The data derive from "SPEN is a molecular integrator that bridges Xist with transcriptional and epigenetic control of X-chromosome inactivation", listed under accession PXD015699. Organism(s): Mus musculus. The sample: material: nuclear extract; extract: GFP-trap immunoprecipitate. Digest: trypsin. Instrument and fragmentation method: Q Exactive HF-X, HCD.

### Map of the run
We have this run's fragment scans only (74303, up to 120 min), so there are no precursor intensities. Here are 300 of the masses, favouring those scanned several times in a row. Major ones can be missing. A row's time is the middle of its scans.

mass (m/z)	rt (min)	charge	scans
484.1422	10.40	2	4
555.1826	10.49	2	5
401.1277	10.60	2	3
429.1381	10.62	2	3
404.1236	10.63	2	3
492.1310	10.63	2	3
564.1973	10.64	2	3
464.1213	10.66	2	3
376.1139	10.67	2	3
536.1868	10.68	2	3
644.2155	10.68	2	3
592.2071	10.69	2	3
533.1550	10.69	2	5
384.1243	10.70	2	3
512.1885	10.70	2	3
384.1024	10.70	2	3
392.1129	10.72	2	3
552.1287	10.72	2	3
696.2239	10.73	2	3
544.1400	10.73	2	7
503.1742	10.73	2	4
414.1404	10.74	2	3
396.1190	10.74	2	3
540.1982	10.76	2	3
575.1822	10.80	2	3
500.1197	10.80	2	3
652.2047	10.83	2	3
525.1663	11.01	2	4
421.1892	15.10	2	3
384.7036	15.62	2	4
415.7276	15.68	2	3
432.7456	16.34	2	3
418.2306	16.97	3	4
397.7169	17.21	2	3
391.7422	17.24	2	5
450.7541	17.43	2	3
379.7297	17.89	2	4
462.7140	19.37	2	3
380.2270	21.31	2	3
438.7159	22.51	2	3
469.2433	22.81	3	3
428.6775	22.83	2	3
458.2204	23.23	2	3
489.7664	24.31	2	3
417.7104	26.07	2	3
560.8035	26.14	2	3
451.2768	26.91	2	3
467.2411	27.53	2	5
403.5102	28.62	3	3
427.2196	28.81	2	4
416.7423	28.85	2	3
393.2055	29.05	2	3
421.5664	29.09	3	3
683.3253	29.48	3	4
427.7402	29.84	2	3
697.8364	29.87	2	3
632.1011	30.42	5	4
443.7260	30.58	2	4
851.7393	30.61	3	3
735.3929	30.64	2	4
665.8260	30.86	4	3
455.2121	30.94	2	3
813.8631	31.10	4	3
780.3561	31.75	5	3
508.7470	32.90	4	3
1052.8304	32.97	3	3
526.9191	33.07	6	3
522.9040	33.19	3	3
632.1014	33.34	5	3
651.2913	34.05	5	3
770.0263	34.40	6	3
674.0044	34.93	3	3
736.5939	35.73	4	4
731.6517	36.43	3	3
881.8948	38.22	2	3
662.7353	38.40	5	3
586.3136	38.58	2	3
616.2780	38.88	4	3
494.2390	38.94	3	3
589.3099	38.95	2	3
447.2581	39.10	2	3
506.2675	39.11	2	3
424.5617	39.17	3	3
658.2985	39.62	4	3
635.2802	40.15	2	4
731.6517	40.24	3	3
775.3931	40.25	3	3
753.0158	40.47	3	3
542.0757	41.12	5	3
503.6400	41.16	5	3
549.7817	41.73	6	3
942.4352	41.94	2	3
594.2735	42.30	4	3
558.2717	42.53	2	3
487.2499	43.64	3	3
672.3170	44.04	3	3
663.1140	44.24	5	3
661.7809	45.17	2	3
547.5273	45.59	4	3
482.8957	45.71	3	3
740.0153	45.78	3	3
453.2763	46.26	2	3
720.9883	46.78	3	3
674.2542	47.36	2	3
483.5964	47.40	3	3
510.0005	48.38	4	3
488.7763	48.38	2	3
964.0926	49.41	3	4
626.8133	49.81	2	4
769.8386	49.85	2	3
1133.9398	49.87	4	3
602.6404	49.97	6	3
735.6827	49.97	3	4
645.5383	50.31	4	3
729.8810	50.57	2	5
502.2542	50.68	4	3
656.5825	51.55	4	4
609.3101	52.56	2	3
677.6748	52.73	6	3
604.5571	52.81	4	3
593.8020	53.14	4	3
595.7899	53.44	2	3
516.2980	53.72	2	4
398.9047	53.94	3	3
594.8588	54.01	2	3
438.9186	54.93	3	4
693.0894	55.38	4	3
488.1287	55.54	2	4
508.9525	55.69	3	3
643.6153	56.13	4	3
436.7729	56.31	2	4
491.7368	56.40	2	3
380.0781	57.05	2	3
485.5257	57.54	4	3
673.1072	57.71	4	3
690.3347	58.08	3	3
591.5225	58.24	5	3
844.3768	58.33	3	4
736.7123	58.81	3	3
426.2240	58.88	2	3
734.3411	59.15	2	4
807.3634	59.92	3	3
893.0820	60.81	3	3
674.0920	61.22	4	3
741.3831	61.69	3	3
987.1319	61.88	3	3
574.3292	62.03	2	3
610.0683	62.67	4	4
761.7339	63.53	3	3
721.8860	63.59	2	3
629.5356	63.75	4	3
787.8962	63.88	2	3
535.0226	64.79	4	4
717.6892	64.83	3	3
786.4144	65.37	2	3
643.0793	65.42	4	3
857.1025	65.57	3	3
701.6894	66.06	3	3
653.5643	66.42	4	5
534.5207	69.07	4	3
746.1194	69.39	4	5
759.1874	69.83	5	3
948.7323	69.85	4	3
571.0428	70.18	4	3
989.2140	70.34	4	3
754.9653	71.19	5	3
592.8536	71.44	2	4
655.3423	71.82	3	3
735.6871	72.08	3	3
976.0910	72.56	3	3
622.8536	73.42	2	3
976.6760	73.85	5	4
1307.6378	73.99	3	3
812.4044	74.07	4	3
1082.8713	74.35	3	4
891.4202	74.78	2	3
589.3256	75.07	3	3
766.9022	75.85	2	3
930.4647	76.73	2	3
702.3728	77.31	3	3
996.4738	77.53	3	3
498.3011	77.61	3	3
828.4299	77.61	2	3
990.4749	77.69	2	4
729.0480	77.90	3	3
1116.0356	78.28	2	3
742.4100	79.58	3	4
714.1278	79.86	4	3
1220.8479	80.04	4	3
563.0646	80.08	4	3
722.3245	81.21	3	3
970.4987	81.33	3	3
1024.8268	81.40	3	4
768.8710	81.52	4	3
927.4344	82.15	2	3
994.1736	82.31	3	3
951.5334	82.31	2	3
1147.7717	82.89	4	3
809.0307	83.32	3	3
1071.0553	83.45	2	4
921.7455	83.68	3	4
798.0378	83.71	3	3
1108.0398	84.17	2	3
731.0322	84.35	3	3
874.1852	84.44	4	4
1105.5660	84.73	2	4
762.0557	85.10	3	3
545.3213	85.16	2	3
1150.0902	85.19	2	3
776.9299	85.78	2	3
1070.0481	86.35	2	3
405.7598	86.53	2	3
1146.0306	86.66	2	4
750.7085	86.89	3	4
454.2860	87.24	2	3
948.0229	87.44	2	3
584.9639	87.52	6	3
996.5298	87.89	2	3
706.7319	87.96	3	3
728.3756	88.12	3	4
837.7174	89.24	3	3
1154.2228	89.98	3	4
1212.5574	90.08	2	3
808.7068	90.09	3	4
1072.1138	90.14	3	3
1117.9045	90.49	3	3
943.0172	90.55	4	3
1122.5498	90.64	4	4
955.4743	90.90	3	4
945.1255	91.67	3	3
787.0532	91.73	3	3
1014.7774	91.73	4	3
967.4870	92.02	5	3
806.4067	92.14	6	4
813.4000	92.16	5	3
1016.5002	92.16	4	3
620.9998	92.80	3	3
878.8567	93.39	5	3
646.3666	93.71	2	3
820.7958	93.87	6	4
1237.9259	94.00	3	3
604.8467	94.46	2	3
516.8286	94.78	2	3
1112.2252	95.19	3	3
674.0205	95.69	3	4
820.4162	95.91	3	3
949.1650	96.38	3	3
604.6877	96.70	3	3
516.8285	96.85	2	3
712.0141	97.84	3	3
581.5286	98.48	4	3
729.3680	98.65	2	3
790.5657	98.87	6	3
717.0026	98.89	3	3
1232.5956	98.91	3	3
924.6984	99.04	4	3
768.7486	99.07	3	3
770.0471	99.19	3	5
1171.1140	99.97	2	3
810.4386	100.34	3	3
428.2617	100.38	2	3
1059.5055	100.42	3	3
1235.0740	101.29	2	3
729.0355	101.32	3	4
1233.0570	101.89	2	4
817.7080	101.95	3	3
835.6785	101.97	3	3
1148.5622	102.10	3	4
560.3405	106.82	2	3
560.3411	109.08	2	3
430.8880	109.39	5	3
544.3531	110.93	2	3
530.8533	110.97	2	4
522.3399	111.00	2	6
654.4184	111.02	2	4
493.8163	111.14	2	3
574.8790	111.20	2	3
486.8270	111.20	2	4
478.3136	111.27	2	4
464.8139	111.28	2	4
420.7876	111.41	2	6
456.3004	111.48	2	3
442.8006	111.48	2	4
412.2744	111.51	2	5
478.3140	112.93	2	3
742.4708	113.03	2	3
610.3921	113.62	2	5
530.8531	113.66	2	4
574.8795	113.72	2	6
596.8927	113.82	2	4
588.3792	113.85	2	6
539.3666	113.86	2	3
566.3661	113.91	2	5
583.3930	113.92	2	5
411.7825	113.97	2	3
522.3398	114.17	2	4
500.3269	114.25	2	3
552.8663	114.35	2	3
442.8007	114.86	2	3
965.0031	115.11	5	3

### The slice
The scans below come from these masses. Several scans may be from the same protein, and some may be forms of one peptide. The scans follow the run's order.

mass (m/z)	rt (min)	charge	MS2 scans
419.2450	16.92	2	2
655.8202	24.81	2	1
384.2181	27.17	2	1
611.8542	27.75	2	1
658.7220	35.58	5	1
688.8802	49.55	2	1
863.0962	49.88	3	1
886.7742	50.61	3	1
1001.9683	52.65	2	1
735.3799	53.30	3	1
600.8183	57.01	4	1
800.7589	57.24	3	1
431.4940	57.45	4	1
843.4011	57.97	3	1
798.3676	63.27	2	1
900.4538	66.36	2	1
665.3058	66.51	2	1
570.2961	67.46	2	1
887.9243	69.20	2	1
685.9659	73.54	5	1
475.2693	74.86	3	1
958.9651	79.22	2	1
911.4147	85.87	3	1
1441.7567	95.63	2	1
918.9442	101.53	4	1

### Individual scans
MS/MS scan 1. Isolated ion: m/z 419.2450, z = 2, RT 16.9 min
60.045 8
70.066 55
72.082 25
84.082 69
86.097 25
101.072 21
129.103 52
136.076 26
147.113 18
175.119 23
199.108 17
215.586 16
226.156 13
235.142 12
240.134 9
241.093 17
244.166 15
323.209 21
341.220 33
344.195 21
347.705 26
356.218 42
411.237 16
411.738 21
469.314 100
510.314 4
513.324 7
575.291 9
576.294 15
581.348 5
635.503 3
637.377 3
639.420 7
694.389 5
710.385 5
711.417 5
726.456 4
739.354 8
Explained peaks: 70.07 -> imm P; 84.08 -> imm K-NH3; 101.07 -> imm Q; 129.10 -> y1-H2O; 147.11 -> y1; 226.16 -> y2-H2O; 240.13 -> b2; 244.17 -> y2; 323.21 -> y3-H2O; 341.22 -> y3; 469.31 -> y4; 726.46 -> y6
First choice: [Gln->pyro-Glu]-QKEKPPK
Conf.: 98%
Protein: Uncharacterized protein (B230207O21Rik, Q3USU8)

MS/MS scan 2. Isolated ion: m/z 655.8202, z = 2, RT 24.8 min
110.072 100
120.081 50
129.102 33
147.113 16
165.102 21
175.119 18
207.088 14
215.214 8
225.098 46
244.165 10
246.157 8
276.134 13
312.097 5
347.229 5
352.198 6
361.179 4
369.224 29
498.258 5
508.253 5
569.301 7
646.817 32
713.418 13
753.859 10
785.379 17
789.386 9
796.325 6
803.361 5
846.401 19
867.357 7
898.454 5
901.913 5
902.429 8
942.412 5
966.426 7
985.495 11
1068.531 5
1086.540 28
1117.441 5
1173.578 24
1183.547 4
Explained peaks: 110.07 -> imm H; 175.12 -> y1; 207.09 -> b2-H2O; 225.10 -> b2; 352.20 -> y3-NH3; 369.22 -> y3; 508.25 -> b5-H2O; 569.30 -> y5; 646.82 -> precursor-H2O²⁺; 785.38 -> y7; 898.45 -> y8; 942.41 -> b9; 985.50 -> y9; 1068.53 -> y10-H2O; 1086.54 -> y10; 1173.58 -> y11
First choice: HSTSISEAEPPR
Conf.: 99%
Protein: L-threonine 3-dehydrogenase, mitochondrial (Tdh, Q8K3F7)

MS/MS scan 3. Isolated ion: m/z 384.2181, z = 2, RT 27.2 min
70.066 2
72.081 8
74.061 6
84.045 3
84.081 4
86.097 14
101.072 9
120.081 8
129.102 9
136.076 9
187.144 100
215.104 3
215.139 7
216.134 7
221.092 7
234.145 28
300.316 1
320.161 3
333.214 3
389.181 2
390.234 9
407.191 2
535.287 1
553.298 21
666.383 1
Explained peaks: 72.08 -> imm V; 74.06 -> a1; 84.08 -> imm K-NH3; 86.10 -> imm L/I; 129.10 -> y1-H2O; 136.08 -> imm Y; 187.14 -> a2; 215.14 -> b2; 216.13 -> y2-H2O; 221.09 -> int(YG); 234.15 -> y2; 320.16 -> int(YGV); 333.21 -> y3; 390.23 -> y4; 407.19 -> int(YGVS); 535.29 -> y5-H2O; 553.30 -> y5; 666.38 -> y6
First choice: TIYGVSK
Conf.: 99%
Protein: L-threonine 3-dehydrogenase, mitochondrial (Tdh, Q8K3F7)

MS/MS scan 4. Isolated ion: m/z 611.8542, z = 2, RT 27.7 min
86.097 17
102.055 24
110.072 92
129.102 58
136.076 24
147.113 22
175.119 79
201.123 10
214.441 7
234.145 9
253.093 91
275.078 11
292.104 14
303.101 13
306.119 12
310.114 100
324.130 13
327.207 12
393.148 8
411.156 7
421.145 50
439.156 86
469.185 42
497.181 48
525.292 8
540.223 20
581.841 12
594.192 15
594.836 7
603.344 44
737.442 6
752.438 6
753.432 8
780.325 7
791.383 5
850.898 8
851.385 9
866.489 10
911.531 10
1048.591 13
Explained peaks: 86.10 -> imm L/I; 102.06 -> imm E; 110.07 -> imm H; 175.12 -> y1; 201.12 -> b2; 525.29 -> y4; 603.34 -> precursor-NH3²⁺; 737.44 -> y6; 866.49 -> y7; 911.53 -> b8; 1048.59 -> b9
First choice: SLREIVVNHR
Conf.: 99%
Protein: L-threonine 3-dehydrogenase, mitochondrial (Tdh, Q8K3F7)

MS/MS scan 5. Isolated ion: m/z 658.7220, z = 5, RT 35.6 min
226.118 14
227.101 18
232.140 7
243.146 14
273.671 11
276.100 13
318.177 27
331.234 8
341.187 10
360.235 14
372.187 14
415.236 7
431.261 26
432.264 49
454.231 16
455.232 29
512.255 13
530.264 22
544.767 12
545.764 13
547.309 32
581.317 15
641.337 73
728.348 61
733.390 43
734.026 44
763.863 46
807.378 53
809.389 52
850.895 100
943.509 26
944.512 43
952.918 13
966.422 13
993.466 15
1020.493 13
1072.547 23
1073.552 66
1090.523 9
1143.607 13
Explained peaks: 226.12 -> int(PGA); 331.23 -> y3; 544.77 -> b9²⁺; 545.76 -> y9²⁺; 547.31 -> y5; 733.39 -> y6; 734.03 -> b20³⁺; 809.39 -> b14²⁺; 993.47 -> y8; 1090.52 -> y9
First choice: NHIRTDDVHAKDNTRPGANSPEMWSEAIK
Conf.: 90%
Protein: ATP-dependent RNA helicase DDX1 (Ddx1, Q91VR5)

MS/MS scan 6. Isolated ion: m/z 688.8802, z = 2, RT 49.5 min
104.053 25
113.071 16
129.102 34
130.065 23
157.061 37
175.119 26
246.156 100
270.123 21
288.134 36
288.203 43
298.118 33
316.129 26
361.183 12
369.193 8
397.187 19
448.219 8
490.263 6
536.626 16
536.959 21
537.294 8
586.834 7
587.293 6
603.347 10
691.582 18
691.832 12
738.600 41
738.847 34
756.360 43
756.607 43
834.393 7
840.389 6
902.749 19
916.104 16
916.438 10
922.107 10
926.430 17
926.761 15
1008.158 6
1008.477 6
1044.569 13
Explained peaks: 175.12 -> y1; 288.20 -> y2; 448.22 -> b4; 490.26 -> y4; 586.83 -> y10²⁺; 603.35 -> y5; 1044.57 -> y9
First choice: FGKDNVILSDIR
Conf.: 90%
Protein: L-threonine 3-dehydrogenase, mitochondrial (Tdh, Q8K3F7)

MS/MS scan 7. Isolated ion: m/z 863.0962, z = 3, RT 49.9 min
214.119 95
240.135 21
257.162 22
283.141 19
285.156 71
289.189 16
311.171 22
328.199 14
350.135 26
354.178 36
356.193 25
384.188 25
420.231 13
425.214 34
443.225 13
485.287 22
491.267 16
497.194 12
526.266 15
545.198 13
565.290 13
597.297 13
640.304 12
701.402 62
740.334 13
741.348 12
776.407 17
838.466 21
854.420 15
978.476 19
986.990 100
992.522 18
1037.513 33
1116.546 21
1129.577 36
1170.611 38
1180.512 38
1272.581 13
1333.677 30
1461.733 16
Explained peaks: 214.12 -> b3; 257.16 -> a4; 285.16 -> b4; 289.19 -> y3; 328.20 -> a5; 356.19 -> b5; 384.19 -> int(PSAQ); 420.23 -> y4; 425.21 -> b6-H2O; 443.23 -> b6; 491.27 -> y5; 597.30 -> b8-H2O; 640.30 -> int(PSAQQQ); 701.40 -> y7; 838.47 -> y8; 978.48 -> y18-NH3²⁺; 986.99 -> y18²⁺; 1037.51 -> y19²⁺; 1116.55 -> y21²⁺; 1170.61 -> y11; 1333.68 -> y12; 1461.73 -> y13
First choice: AAAAASATPSAQQQYGFQHPLAMAAK
Conf.: 99%
Protein: Splicing factor 1 (Sf1, D3YZC9)

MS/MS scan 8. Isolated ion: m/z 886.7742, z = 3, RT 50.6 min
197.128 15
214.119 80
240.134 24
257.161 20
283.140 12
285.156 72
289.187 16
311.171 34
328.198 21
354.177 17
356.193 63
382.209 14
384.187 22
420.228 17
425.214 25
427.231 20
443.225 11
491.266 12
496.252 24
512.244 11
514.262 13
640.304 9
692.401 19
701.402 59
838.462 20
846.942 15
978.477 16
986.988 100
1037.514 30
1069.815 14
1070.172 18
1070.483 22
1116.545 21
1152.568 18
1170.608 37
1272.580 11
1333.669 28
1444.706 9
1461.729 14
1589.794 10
Compared with scan 7, the neutral mass is about 71.03 Da heavier. The peaks in common include that scan's y7, y8, y11, y12, y13, y18²⁺, y19²⁺ and y21²⁺. Moved by the same mass: scan 7's b6 to 514.26 (b7 here).
Explained peaks: 214.12 -> b3; 257.16 -> a4; 285.16 -> b4; 289.19 -> y3; 328.20 -> a5; 356.19 -> b5; 384.19 -> int(PSAQ); 420.23 -> y4; 427.23 -> b6; 491.27 -> y5; 496.25 -> b7-H2O; 512.24 -> int(PSAQQ); 514.26 -> b7; 640.30 -> int(PSAQQQ); 701.40 -> y7; 838.46 -> y8; 978.48 -> y18-NH3²⁺; 986.99 -> y18²⁺; 1037.51 -> y19²⁺; 1116.55 -> y21²⁺; 1170.61 -> y11; 1333.67 -> y12; 1444.71 -> y13-NH3; 1461.73 -> y13; 1589.79 -> y14
First choice: AAAAAASATPSAQQQYGFQHPLAMAAK
Conf.: 99%
Protein: Splicing factor 1 (Sf1, D3YZC9)

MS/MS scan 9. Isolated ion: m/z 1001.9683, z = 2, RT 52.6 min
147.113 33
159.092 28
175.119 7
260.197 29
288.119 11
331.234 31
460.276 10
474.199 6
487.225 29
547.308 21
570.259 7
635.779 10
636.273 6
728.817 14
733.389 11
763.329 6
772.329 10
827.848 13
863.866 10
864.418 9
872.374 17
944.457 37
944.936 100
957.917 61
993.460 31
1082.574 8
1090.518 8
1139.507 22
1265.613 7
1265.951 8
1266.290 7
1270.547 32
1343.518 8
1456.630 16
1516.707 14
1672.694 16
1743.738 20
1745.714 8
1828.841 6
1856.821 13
Relative to scan 5, the neutral mass is about 1286.65 Da lighter. The peaks in common include scan 5's y3, y5, y6 and y9.
Explained peaks: 147.11 -> y1; 159.09 -> imm W; 260.20 -> y2; 288.12 -> int(SEA); 331.23 -> y3; 460.28 -> y4; 474.20 -> int(WSEA); 487.23 -> b4; 547.31 -> y5; 570.26 -> b11²⁺; 635.78 -> b12²⁺; 728.82 -> b13²⁺; 733.39 -> y6; 763.33 -> b14-H2O²⁺; 772.33 -> b14²⁺; 827.85 -> b15-H2O²⁺; 863.87 -> b16-NH3²⁺; 872.37 -> b16²⁺; 944.46 -> y17²⁺; 1090.52 -> y9; 1139.51 -> b11; 1270.55 -> b12; 1456.63 -> b13; 1516.71 -> y14; 1672.69 -> b15; 1743.74 -> b16; 1856.82 -> b17
First choice: DNTRPGANSPEMWSEAIK
Conf.: 99%
Protein: ATP-dependent RNA helicase DDX1 (Ddx1, Q91VR5)

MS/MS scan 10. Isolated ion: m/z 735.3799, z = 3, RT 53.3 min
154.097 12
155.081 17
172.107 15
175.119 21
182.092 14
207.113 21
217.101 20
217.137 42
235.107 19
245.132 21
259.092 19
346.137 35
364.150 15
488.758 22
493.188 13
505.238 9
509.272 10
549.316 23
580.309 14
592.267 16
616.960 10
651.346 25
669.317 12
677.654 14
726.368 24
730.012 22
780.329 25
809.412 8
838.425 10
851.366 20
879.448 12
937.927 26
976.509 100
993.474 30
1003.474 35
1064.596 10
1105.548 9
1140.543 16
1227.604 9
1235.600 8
Explained peaks: 217.14 -> a2; 245.13 -> b2; 549.32 -> y5; 838.43 -> b7; 993.47 -> y10; 1064.60 -> b9; 1140.54 -> y11
First choice: MLINQHTLLFGGDTNPAHPK
Conf.: 90%
Protein: [Pyruvate dehydrogenase (acetyl-transferring)] kinase isozyme 3, mitochondrial (Pdk3, Q922H2)
Apparently also in the isolation window: FSEEPEVAANFTK [z=2] - 235.11 -> b2; 364.15 -> b3; 509.27 -> y4; 580.31 -> y5; 651.35 -> y6; 976.51 -> y9; 1105.55 -> y10

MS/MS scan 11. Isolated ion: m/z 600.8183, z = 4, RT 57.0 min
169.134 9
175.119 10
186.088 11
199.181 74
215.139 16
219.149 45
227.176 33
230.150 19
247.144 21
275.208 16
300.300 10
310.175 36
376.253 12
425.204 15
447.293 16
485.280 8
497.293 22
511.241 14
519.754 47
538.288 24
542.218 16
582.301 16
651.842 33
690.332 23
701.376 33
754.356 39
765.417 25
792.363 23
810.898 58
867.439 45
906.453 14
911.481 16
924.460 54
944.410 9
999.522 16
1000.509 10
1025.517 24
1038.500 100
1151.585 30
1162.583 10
Explained peaks: 310.18 -> y2; 425.20 -> y3; 538.29 -> y4; 651.84 -> b12²⁺; 701.38 -> b13²⁺; 765.42 -> y6; 999.52 -> y8
First choice: KPPAHVFHSGPFVYANILDYK
Conf.: 90%
Protein: L-threonine 3-dehydrogenase, mitochondrial (Tdh, Q8K3F7)

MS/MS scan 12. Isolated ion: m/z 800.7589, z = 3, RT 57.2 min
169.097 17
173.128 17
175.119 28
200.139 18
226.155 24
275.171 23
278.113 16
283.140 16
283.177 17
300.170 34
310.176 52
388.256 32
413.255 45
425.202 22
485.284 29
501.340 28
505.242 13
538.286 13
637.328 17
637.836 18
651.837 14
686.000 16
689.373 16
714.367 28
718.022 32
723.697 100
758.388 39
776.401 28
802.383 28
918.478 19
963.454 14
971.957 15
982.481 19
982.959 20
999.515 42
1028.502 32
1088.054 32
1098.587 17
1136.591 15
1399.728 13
The same neutral mass as scan 11, at another charge and at about the same time. Shared peaks include that scan's b12²⁺, y2, y3, y4 and y8.
Explained peaks: 226.16 -> b2; 310.18 -> y2; 425.20 -> y3; 538.29 -> y4; 651.84 -> b12²⁺; 982.48 -> y8-NH3; 999.52 -> y8; 1088.05 -> y19²⁺; 1098.59 -> y9; 1136.59 -> y20²⁺; 1399.73 -> y12
First choice: KPPAHVFHSGPFVYANILDYK
Conf.: 90%
Protein: L-threonine 3-dehydrogenase, mitochondrial (Tdh, Q8K3F7)

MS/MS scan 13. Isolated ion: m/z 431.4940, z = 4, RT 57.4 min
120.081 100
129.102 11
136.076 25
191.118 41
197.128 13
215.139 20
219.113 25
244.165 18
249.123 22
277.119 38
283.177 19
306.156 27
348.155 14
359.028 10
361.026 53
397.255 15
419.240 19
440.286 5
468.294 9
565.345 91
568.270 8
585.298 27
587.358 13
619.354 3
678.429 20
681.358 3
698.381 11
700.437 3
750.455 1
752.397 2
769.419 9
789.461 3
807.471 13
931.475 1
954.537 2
Explained peaks: 120.08 -> imm F; 129.10 -> y1-H2O; 191.12 -> int(AF-CO); 219.11 -> int(AF); 249.12 -> int(FE-CO); 277.12 -> int(FE); 283.18 -> y5²⁺; 306.16 -> int(PAH); 348.16 -> int(AFE); 397.26 -> y3; 419.24 -> int(IPAH); 468.29 -> y4; 565.35 -> y5; 568.27 -> b6-NH3; 585.30 -> b6; 678.43 -> y6; 681.36 -> b7-NH3; 698.38 -> b7; 752.40 -> b8-NH3; 769.42 -> b8; 789.46 -> y7-H2O; 807.47 -> y7; 954.54 -> y8
First choice: NGKDLGLAFEIPAHIK
Conf.: 99%
Protein: ATP-dependent RNA helicase DDX1 (Ddx1, Q91VR5)

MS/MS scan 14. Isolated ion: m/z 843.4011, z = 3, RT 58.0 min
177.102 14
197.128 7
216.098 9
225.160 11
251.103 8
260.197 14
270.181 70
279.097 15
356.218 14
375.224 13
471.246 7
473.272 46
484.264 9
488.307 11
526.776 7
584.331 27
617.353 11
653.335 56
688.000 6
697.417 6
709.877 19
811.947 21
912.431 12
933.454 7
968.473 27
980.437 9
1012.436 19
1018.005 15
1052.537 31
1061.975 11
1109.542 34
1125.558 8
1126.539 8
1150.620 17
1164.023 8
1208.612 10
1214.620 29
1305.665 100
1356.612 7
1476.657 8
Explained peaks: 251.10 -> a2; 260.20 -> y2; 279.10 -> b2; 526.78 -> y9²⁺; 968.47 -> y16²⁺; 1018.01 -> y17²⁺; 1052.54 -> y9; 1125.56 -> y19²⁺; 1476.66 -> b12
First choice: YDSQVAEENRFHPSMLSNYLK
Conf.: 90%
Protein: mRNA-capping enzyme (Rngtt, O55236)

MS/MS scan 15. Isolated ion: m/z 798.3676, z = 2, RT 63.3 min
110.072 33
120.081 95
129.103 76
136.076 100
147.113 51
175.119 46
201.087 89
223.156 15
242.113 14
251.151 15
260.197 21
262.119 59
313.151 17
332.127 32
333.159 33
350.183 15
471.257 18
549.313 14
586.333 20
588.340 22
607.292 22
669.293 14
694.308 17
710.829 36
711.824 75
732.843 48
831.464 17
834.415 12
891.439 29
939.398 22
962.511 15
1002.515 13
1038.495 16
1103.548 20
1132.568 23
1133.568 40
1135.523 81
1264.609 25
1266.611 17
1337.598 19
Explained peaks: 120.08 -> imm F; 175.12 -> y1; 262.12 -> b2; 333.16 -> b3; 549.31 -> y4; 939.40 -> y8; 1135.52 -> y10
First choice: FNAQPVGDCDFNIR
Conf.: 90%
Protein: mRNA-capping enzyme (Rngtt, O55236)

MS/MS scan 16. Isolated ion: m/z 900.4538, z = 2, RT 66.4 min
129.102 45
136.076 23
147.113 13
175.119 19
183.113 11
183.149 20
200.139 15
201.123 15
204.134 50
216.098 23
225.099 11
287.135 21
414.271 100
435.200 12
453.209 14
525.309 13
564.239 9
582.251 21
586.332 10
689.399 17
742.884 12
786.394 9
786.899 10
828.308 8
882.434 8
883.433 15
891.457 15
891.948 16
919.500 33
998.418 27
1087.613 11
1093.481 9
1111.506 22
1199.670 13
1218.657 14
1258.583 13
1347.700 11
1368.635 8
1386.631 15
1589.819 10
Explained peaks: 129.10 -> y1-H2O; 147.11 -> y1; 201.12 -> a2; 204.13 -> y2; 225.10 -> int(SH); 414.27 -> y4; 435.20 -> b4-H2O; 453.21 -> b4; 525.31 -> y5-NH3; 564.24 -> b5-H2O; 582.25 -> b5; 689.40 -> y6; 742.88 -> y13²⁺; 786.39 -> y14²⁺; 786.90 -> y14²⁺ iso1; 828.31 -> b7; 891.46 -> precursor-H2O²⁺; 891.95 -> precursor-NH3²⁺; 998.42 -> b9; 1087.61 -> y10; 1093.48 -> b10-H2O; 1111.51 -> b10; 1218.66 -> y11; 1258.58 -> b11; 1347.70 -> y12; 1368.64 -> b12-H2O; 1386.63 -> b12
First choice: EVSHEMDGLIFQPIGK
Conf.: 99%
Protein: mRNA-capping enzyme (Rngtt, O55236)

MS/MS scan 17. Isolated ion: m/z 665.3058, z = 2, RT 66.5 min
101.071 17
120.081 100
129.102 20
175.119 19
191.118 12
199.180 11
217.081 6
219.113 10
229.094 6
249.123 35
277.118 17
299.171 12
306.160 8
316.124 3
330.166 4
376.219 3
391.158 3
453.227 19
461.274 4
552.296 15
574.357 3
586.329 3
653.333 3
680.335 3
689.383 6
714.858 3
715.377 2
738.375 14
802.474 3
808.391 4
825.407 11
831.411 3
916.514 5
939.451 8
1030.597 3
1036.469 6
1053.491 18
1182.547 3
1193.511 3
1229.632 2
Explained peaks: 120.08 -> imm F; 175.12 -> y1; 229.09 -> int(NN); 249.12 -> a2; 277.12 -> b2; 306.16 -> y2; 316.12 -> int(NNS); 391.16 -> b3; 453.23 -> y3; 552.30 -> y4; 738.38 -> y5; 825.41 -> y6; 939.45 -> y7; 1036.47 -> y8-NH3; 1053.49 -> y8
First choice: FENNSWVFMR
Conf.: 99%
Protein: mRNA-capping enzyme (Rngtt, O55236)
Apparently also in the isolation window: LGQLNIDISNIK [z=2] - 299.17 -> b3; 461.27 -> y4; 574.36 -> y5; 689.38 -> y6; 916.51 -> y8

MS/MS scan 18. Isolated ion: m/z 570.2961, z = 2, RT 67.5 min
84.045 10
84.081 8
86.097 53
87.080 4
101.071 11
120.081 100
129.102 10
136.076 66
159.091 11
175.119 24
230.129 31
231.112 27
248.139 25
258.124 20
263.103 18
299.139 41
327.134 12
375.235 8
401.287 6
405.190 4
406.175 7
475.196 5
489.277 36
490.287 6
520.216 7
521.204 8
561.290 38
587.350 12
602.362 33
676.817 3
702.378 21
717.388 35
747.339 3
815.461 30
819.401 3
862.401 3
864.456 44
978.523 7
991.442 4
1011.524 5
Explained peaks: 84.05 -> imm Q-NH3; 86.10 -> imm L/I; 101.07 -> a1; 120.08 -> imm F; 175.12 -> y1; 248.14 -> a2; 258.12 -> b2-H2O; 263.10 -> int(FD); 375.24 -> y3; 405.19 -> b3-H2O; 406.18 -> b3-NH3; 489.28 -> y4; 520.22 -> b4-H2O; 521.20 -> b4-NH3; 561.29 -> precursor-H2O²⁺; 602.36 -> y5; 717.39 -> y6; 747.34 -> b6-H2O; 864.46 -> y7; 1011.52 -> y8
First choice: QFFDINISR
Conf.: 99%
Protein: mRNA-capping enzyme (Rngtt, O55236)

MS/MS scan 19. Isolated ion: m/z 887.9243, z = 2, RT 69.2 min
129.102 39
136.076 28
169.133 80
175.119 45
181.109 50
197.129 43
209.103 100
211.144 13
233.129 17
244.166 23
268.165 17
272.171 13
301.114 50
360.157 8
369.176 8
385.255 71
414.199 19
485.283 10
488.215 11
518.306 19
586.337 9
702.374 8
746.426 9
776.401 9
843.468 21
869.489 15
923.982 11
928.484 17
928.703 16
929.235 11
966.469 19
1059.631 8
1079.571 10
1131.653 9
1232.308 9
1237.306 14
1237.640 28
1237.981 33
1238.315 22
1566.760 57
Explained peaks: 136.08 -> imm Y; 175.12 -> y1; 181.11 -> a2; 209.10 -> b2; 360.16 -> int(PDF); 385.26 -> y3; 488.22 -> int(PDFQ); 966.47 -> y8; 1079.57 -> y9; 1566.76 -> y13
First choice: HAPDFQITYCVDPLR
Conf.: 70%
Protein: L-threonine 3-dehydrogenase, mitochondrial (Tdh, Q8K3F7), if the peptide is right

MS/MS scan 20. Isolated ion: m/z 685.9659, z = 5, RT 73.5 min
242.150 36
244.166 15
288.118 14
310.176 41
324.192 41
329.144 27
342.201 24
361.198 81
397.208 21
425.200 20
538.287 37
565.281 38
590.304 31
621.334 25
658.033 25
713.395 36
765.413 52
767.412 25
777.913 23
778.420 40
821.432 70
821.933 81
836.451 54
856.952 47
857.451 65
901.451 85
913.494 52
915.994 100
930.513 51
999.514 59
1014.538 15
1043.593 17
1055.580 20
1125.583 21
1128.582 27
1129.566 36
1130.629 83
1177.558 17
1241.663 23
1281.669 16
Compared with scan 12, the neutral mass is about 1025.54 Da heavier. Recurring here: that scan's y2, y3, y4 and y8.
Explained peaks: 310.18 -> y2; 329.14 -> b3; 425.20 -> y3; 538.29 -> y4; 765.41 -> y6; 836.45 -> y7; 999.51 -> y8
First choice: DNVILSDIRKPPAHVFHSGPFVYANILDYK
Conf.: 60%
Protein: L-threonine 3-dehydrogenase, mitochondrial (Tdh, Q8K3F7), if the peptide is right
Apparently also in the isolation window: LQSILNIGNFPR [z=2] - 242.15 -> b2; 590.30 -> y5; 930.51 -> y8; 1043.59 -> y9; 1130.63 -> y10

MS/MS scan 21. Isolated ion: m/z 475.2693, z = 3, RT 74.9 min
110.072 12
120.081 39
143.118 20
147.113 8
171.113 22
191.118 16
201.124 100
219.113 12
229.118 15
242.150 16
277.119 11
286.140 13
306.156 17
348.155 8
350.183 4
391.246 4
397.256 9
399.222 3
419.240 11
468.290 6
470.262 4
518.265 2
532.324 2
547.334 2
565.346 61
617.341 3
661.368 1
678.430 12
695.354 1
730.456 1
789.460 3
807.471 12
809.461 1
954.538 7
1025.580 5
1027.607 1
Relative to scan 13, this peptide measures about 299.16 Da lighter. The peaks in common include scan 13's y3, y4, y5, y6, y7 and y8. Moved by the same mass: that scan's b6 to 286.14 (b3 here), b7 to 399.22 (b4 here), b8 to 470.26 (b5 here).
Explained peaks: 110.07 -> imm H; 120.08 -> imm F; 143.12 -> int(LG-CO); 147.11 -> y1; 171.11 -> int(LG); 191.12 -> int(AF-CO); 201.12 -> a2; 219.11 -> int(AF); 229.12 -> b2; 242.15 -> int(GLA); 277.12 -> int(FE); 286.14 -> b3; 306.16 -> int(PAH); 348.16 -> int(AFE); 397.26 -> y3; 399.22 -> b4; 419.24 -> int(IPAH); 468.29 -> y4; 470.26 -> b5; 565.35 -> y5; 678.43 -> y6; 789.46 -> y7-H2O; 807.47 -> y7; 954.54 -> y8; 1025.58 -> y9
First choice: DLGLAFEIPAHIK
Conf.: 99%
Protein: ATP-dependent RNA helicase DDX1 (Ddx1, Q91VR5)

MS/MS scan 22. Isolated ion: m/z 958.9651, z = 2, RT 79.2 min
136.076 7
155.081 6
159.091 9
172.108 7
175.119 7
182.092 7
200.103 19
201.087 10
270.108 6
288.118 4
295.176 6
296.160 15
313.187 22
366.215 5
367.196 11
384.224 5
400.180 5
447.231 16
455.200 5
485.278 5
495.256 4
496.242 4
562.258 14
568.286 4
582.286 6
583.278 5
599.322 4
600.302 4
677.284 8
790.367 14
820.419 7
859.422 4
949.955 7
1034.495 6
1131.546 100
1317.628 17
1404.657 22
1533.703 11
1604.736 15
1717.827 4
Explained peaks: 159.09 -> imm W; 172.11 -> a2; 175.12 -> y1; 182.09 -> b2-H2O; 200.10 -> b2; 201.09 -> int(AE); 270.11 -> int(AES-H2O); 288.12 -> int(AES); 295.18 -> b3-H2O; 296.16 -> b3-NH3; 313.19 -> b3; 366.22 -> b4-H2O; 367.20 -> b4-NH3; 384.22 -> b4; 447.23 -> y4; 495.26 -> b5-H2O; 496.24 -> b5-NH3; 562.26 -> y5; 582.29 -> b6-H2O; 583.28 -> b6-NH3; 600.30 -> b6; 677.28 -> y6; 790.37 -> y7; 859.42 -> y15²⁺; 949.96 -> precursor-H2O²⁺; 1034.50 -> y9; 1131.55 -> y10; 1317.63 -> y11; 1404.66 -> y12; 1533.70 -> y13; 1604.74 -> y14; 1717.83 -> y15
First choice: QAIAESWPMILDDSNAR
Conf.: 99%
Protein: L-threonine 3-dehydrogenase, mitochondrial (Tdh, Q8K3F7)

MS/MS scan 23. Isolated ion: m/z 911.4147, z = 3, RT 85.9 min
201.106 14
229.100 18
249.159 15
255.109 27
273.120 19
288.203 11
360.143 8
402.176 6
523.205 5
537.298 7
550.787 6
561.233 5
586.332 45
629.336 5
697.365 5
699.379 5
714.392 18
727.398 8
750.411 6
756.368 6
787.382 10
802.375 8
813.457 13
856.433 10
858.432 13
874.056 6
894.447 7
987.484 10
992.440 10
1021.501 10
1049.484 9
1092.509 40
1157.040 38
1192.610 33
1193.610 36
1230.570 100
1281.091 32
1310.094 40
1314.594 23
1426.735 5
Explained peaks: 201.11 -> int(PM-CO); 229.10 -> int(PM); 255.11 -> b3-H2O; 273.12 -> b3; 288.20 -> y2; 402.18 -> b4-H2O; 802.38 -> b15²⁺; 1092.51 -> y19²⁺; 1157.04 -> y20²⁺; 1230.57 -> y21²⁺; 1281.09 -> y22²⁺
First choice: NGTFECNLEAGTRLPMM[Oxidation]YIS[Dehydrated]DCLR
Conf.: 10%
Lower-ranked matches: NGTFECNLEAGTRLPM[Oxidation]MYISD[Dehydrated]CLR (10%); NGTFECNLEAGTRLPM[Oxidation]MYIS[Dehydrated]DCLR (10%); NGTFECNLE[Dehydrated]AGTRLPM[Oxidation]MYISDCLR (5%)
Protein: L-threonine 3-dehydrogenase, mitochondrial (Tdh, Q8K3F7), if the peptide is right

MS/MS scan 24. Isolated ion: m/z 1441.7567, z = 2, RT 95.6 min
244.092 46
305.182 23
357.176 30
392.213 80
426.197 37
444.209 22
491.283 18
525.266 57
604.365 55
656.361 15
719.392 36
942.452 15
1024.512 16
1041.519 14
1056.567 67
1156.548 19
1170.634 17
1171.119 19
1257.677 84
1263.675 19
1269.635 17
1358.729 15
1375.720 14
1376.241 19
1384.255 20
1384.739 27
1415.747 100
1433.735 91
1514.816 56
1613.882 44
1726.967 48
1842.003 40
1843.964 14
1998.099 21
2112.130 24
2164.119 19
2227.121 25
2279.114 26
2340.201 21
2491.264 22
Explained peaks: 244.09 -> b2; 305.18 -> y3; 357.18 -> b3; 392.21 -> y4; 426.20 -> b4-H2O; 444.21 -> b4; 491.28 -> y5; 525.27 -> b5-H2O; 604.37 -> y6; 656.36 -> b6; 719.39 -> y7; 942.45 -> b9; 1041.52 -> b10; 1056.57 -> y21²⁺; 1156.55 -> b11; 1257.68 -> y12; 1263.68 -> y25²⁺; 1269.64 -> b12; 1358.73 -> y13; 1375.72 -> y27-NH3²⁺; 1384.26 -> y27²⁺; 1415.75 -> y14; 1514.82 -> y15; 1613.88 -> y16; 1726.97 -> y17; 1842.00 -> y18; 1998.10 -> y20; 2112.13 -> y21; 2164.12 -> b21
First choice: DQLSVLDNGVDIVVGTPGRLDDLVSTGK
Conf.: 99%
Protein: ATP-dependent RNA helicase DDX1 (Ddx1, Q91VR5)

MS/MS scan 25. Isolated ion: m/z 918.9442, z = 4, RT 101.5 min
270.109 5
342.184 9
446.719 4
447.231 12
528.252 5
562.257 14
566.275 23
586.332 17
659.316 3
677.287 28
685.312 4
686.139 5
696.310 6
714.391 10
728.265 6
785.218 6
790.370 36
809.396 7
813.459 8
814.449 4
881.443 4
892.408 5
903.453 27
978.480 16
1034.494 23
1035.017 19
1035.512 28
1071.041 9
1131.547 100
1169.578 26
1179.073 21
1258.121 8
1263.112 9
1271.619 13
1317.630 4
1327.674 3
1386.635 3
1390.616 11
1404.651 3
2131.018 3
Compared with scan 22, the neutral mass is about 1755.83 Da heavier. Shared peaks include that scan's y4, y5, y6, y7, y9, y10, y11 and y12.
Explained peaks: 342.18 -> int(PMI); 446.72 -> b8-H2O²⁺; 447.23 -> y4; 528.25 -> b9-H2O²⁺; 562.26 -> y5; 566.28 -> y10²⁺; 659.32 -> y11²⁺; 677.29 -> y6; 696.31 -> b6; 790.37 -> y7; 809.40 -> b7; 903.45 -> y8; 978.48 -> b17²⁺; 1034.49 -> y9; 1035.02 -> b18²⁺; 1035.51 -> b18²⁺ iso1; 1131.55 -> y10; 1169.58 -> b21-H2O²⁺; 1263.11 -> b22-NH3²⁺; 1271.62 -> b22²⁺; 1317.63 -> y11; 1386.64 -> y12-H2O; 1390.62 -> b12; 1404.65 -> y12
First choice: HAPDFQITYCVDPLRQAIAESWPMILDDSNAR
Conf.: 90%
Protein: L-threonine 3-dehydrogenase, mitochondrial (Tdh, Q8K3F7)

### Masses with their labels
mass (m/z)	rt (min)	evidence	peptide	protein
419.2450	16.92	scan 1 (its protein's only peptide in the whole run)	[Gln->pyro-Glu]-QKEKPPK	Uncharacterized protein (Q3USU8) (rests on one peptide)
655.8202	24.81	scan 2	HSTSISEAEPPR	Tdh
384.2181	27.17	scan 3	TIYGVSK	Tdh
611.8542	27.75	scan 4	SLREIVVNHR	Tdh
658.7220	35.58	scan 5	NHIRTDDVHAKDNTRPGANSPEMWSEAIK	Ddx1
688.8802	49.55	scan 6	FGKDNVILSDIR	Tdh
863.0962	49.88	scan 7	AAAAASATPSAQQQYGFQHPLAMAAK	Sf1
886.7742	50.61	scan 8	AAAAAASATPSAQQQYGFQHPLAMAAK	Sf1
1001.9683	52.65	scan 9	DNTRPGANSPEMWSEAIK	Ddx1
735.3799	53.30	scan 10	MLINQHTLLFGGDTNPAHPK	Pdk3
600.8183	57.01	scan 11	KPPAHVFHSGPFVYANILDYK	Tdh
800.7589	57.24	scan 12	KPPAHVFHSGPFVYANILDYK	Tdh
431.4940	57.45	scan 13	NGKDLGLAFEIPAHIK	Ddx1
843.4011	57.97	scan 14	YDSQVAEENRFHPSMLSNYLK	Rngtt
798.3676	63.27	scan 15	FNAQPVGDCDFNIR	Rngtt
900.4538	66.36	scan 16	EVSHEMDGLIFQPIGK	Rngtt
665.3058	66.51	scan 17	FENNSWVFMR	Rngtt
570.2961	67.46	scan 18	QFFDINISR	Rngtt
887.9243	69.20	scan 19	HAPDFQITYCVDPLR (uncertain)	Tdh, if the peptide is right
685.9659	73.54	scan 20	DNVILSDIRKPPAHVFHSGPFVYANILDYK (uncertain)	Tdh, if the peptide is right
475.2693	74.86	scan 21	DLGLAFEIPAHIK	Ddx1
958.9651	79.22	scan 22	QAIAESWPMILDDSNAR	Tdh
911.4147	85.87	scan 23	NGTFECNLEAGTRLPMM[Oxidation]YIS[Dehydrated]DCLR (only a guess)	Tdh, if the peptide is right
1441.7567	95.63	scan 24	DQLSVLDNGVDIVVGTPGRLDDLVSTGK	Ddx1
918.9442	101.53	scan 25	HAPDFQITYCVDPLRQAIAESWPMILDDSNAR	Tdh

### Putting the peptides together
- Scans 2, 3, 4, 6, 11, 12, 22 and 25: 7 peptides of L-threonine 3-dehydrogenase, mitochondrial (Tdh, Q8K3F7). These scans cover residues 46-57, 79-121, 193-199 and 310-341 of its 373 residues. Scans 19, 20 and 23 may belong here too.
- Scans 5, 9, 13, 21 and 24: 5 peptides of ATP-dependent RNA helicase DDX1 (Ddx1, Q91VR5). These scans cover residues 208-223, 331-358 and 462-490 of its 740 residues.
- Scans 7 and 8: 2 peptides of Splicing factor 1 (Sf1, D3YZC9). These scans cover residues 503-529 of its 571 residues.
- Scans 14, 15, 16, 17 and 18: 5 peptides of mRNA-capping enzyme (Rngtt, O55236). These scans cover residues 35-55, 367-380, 414-422, 432-447 and 519-528 of its 597 residues.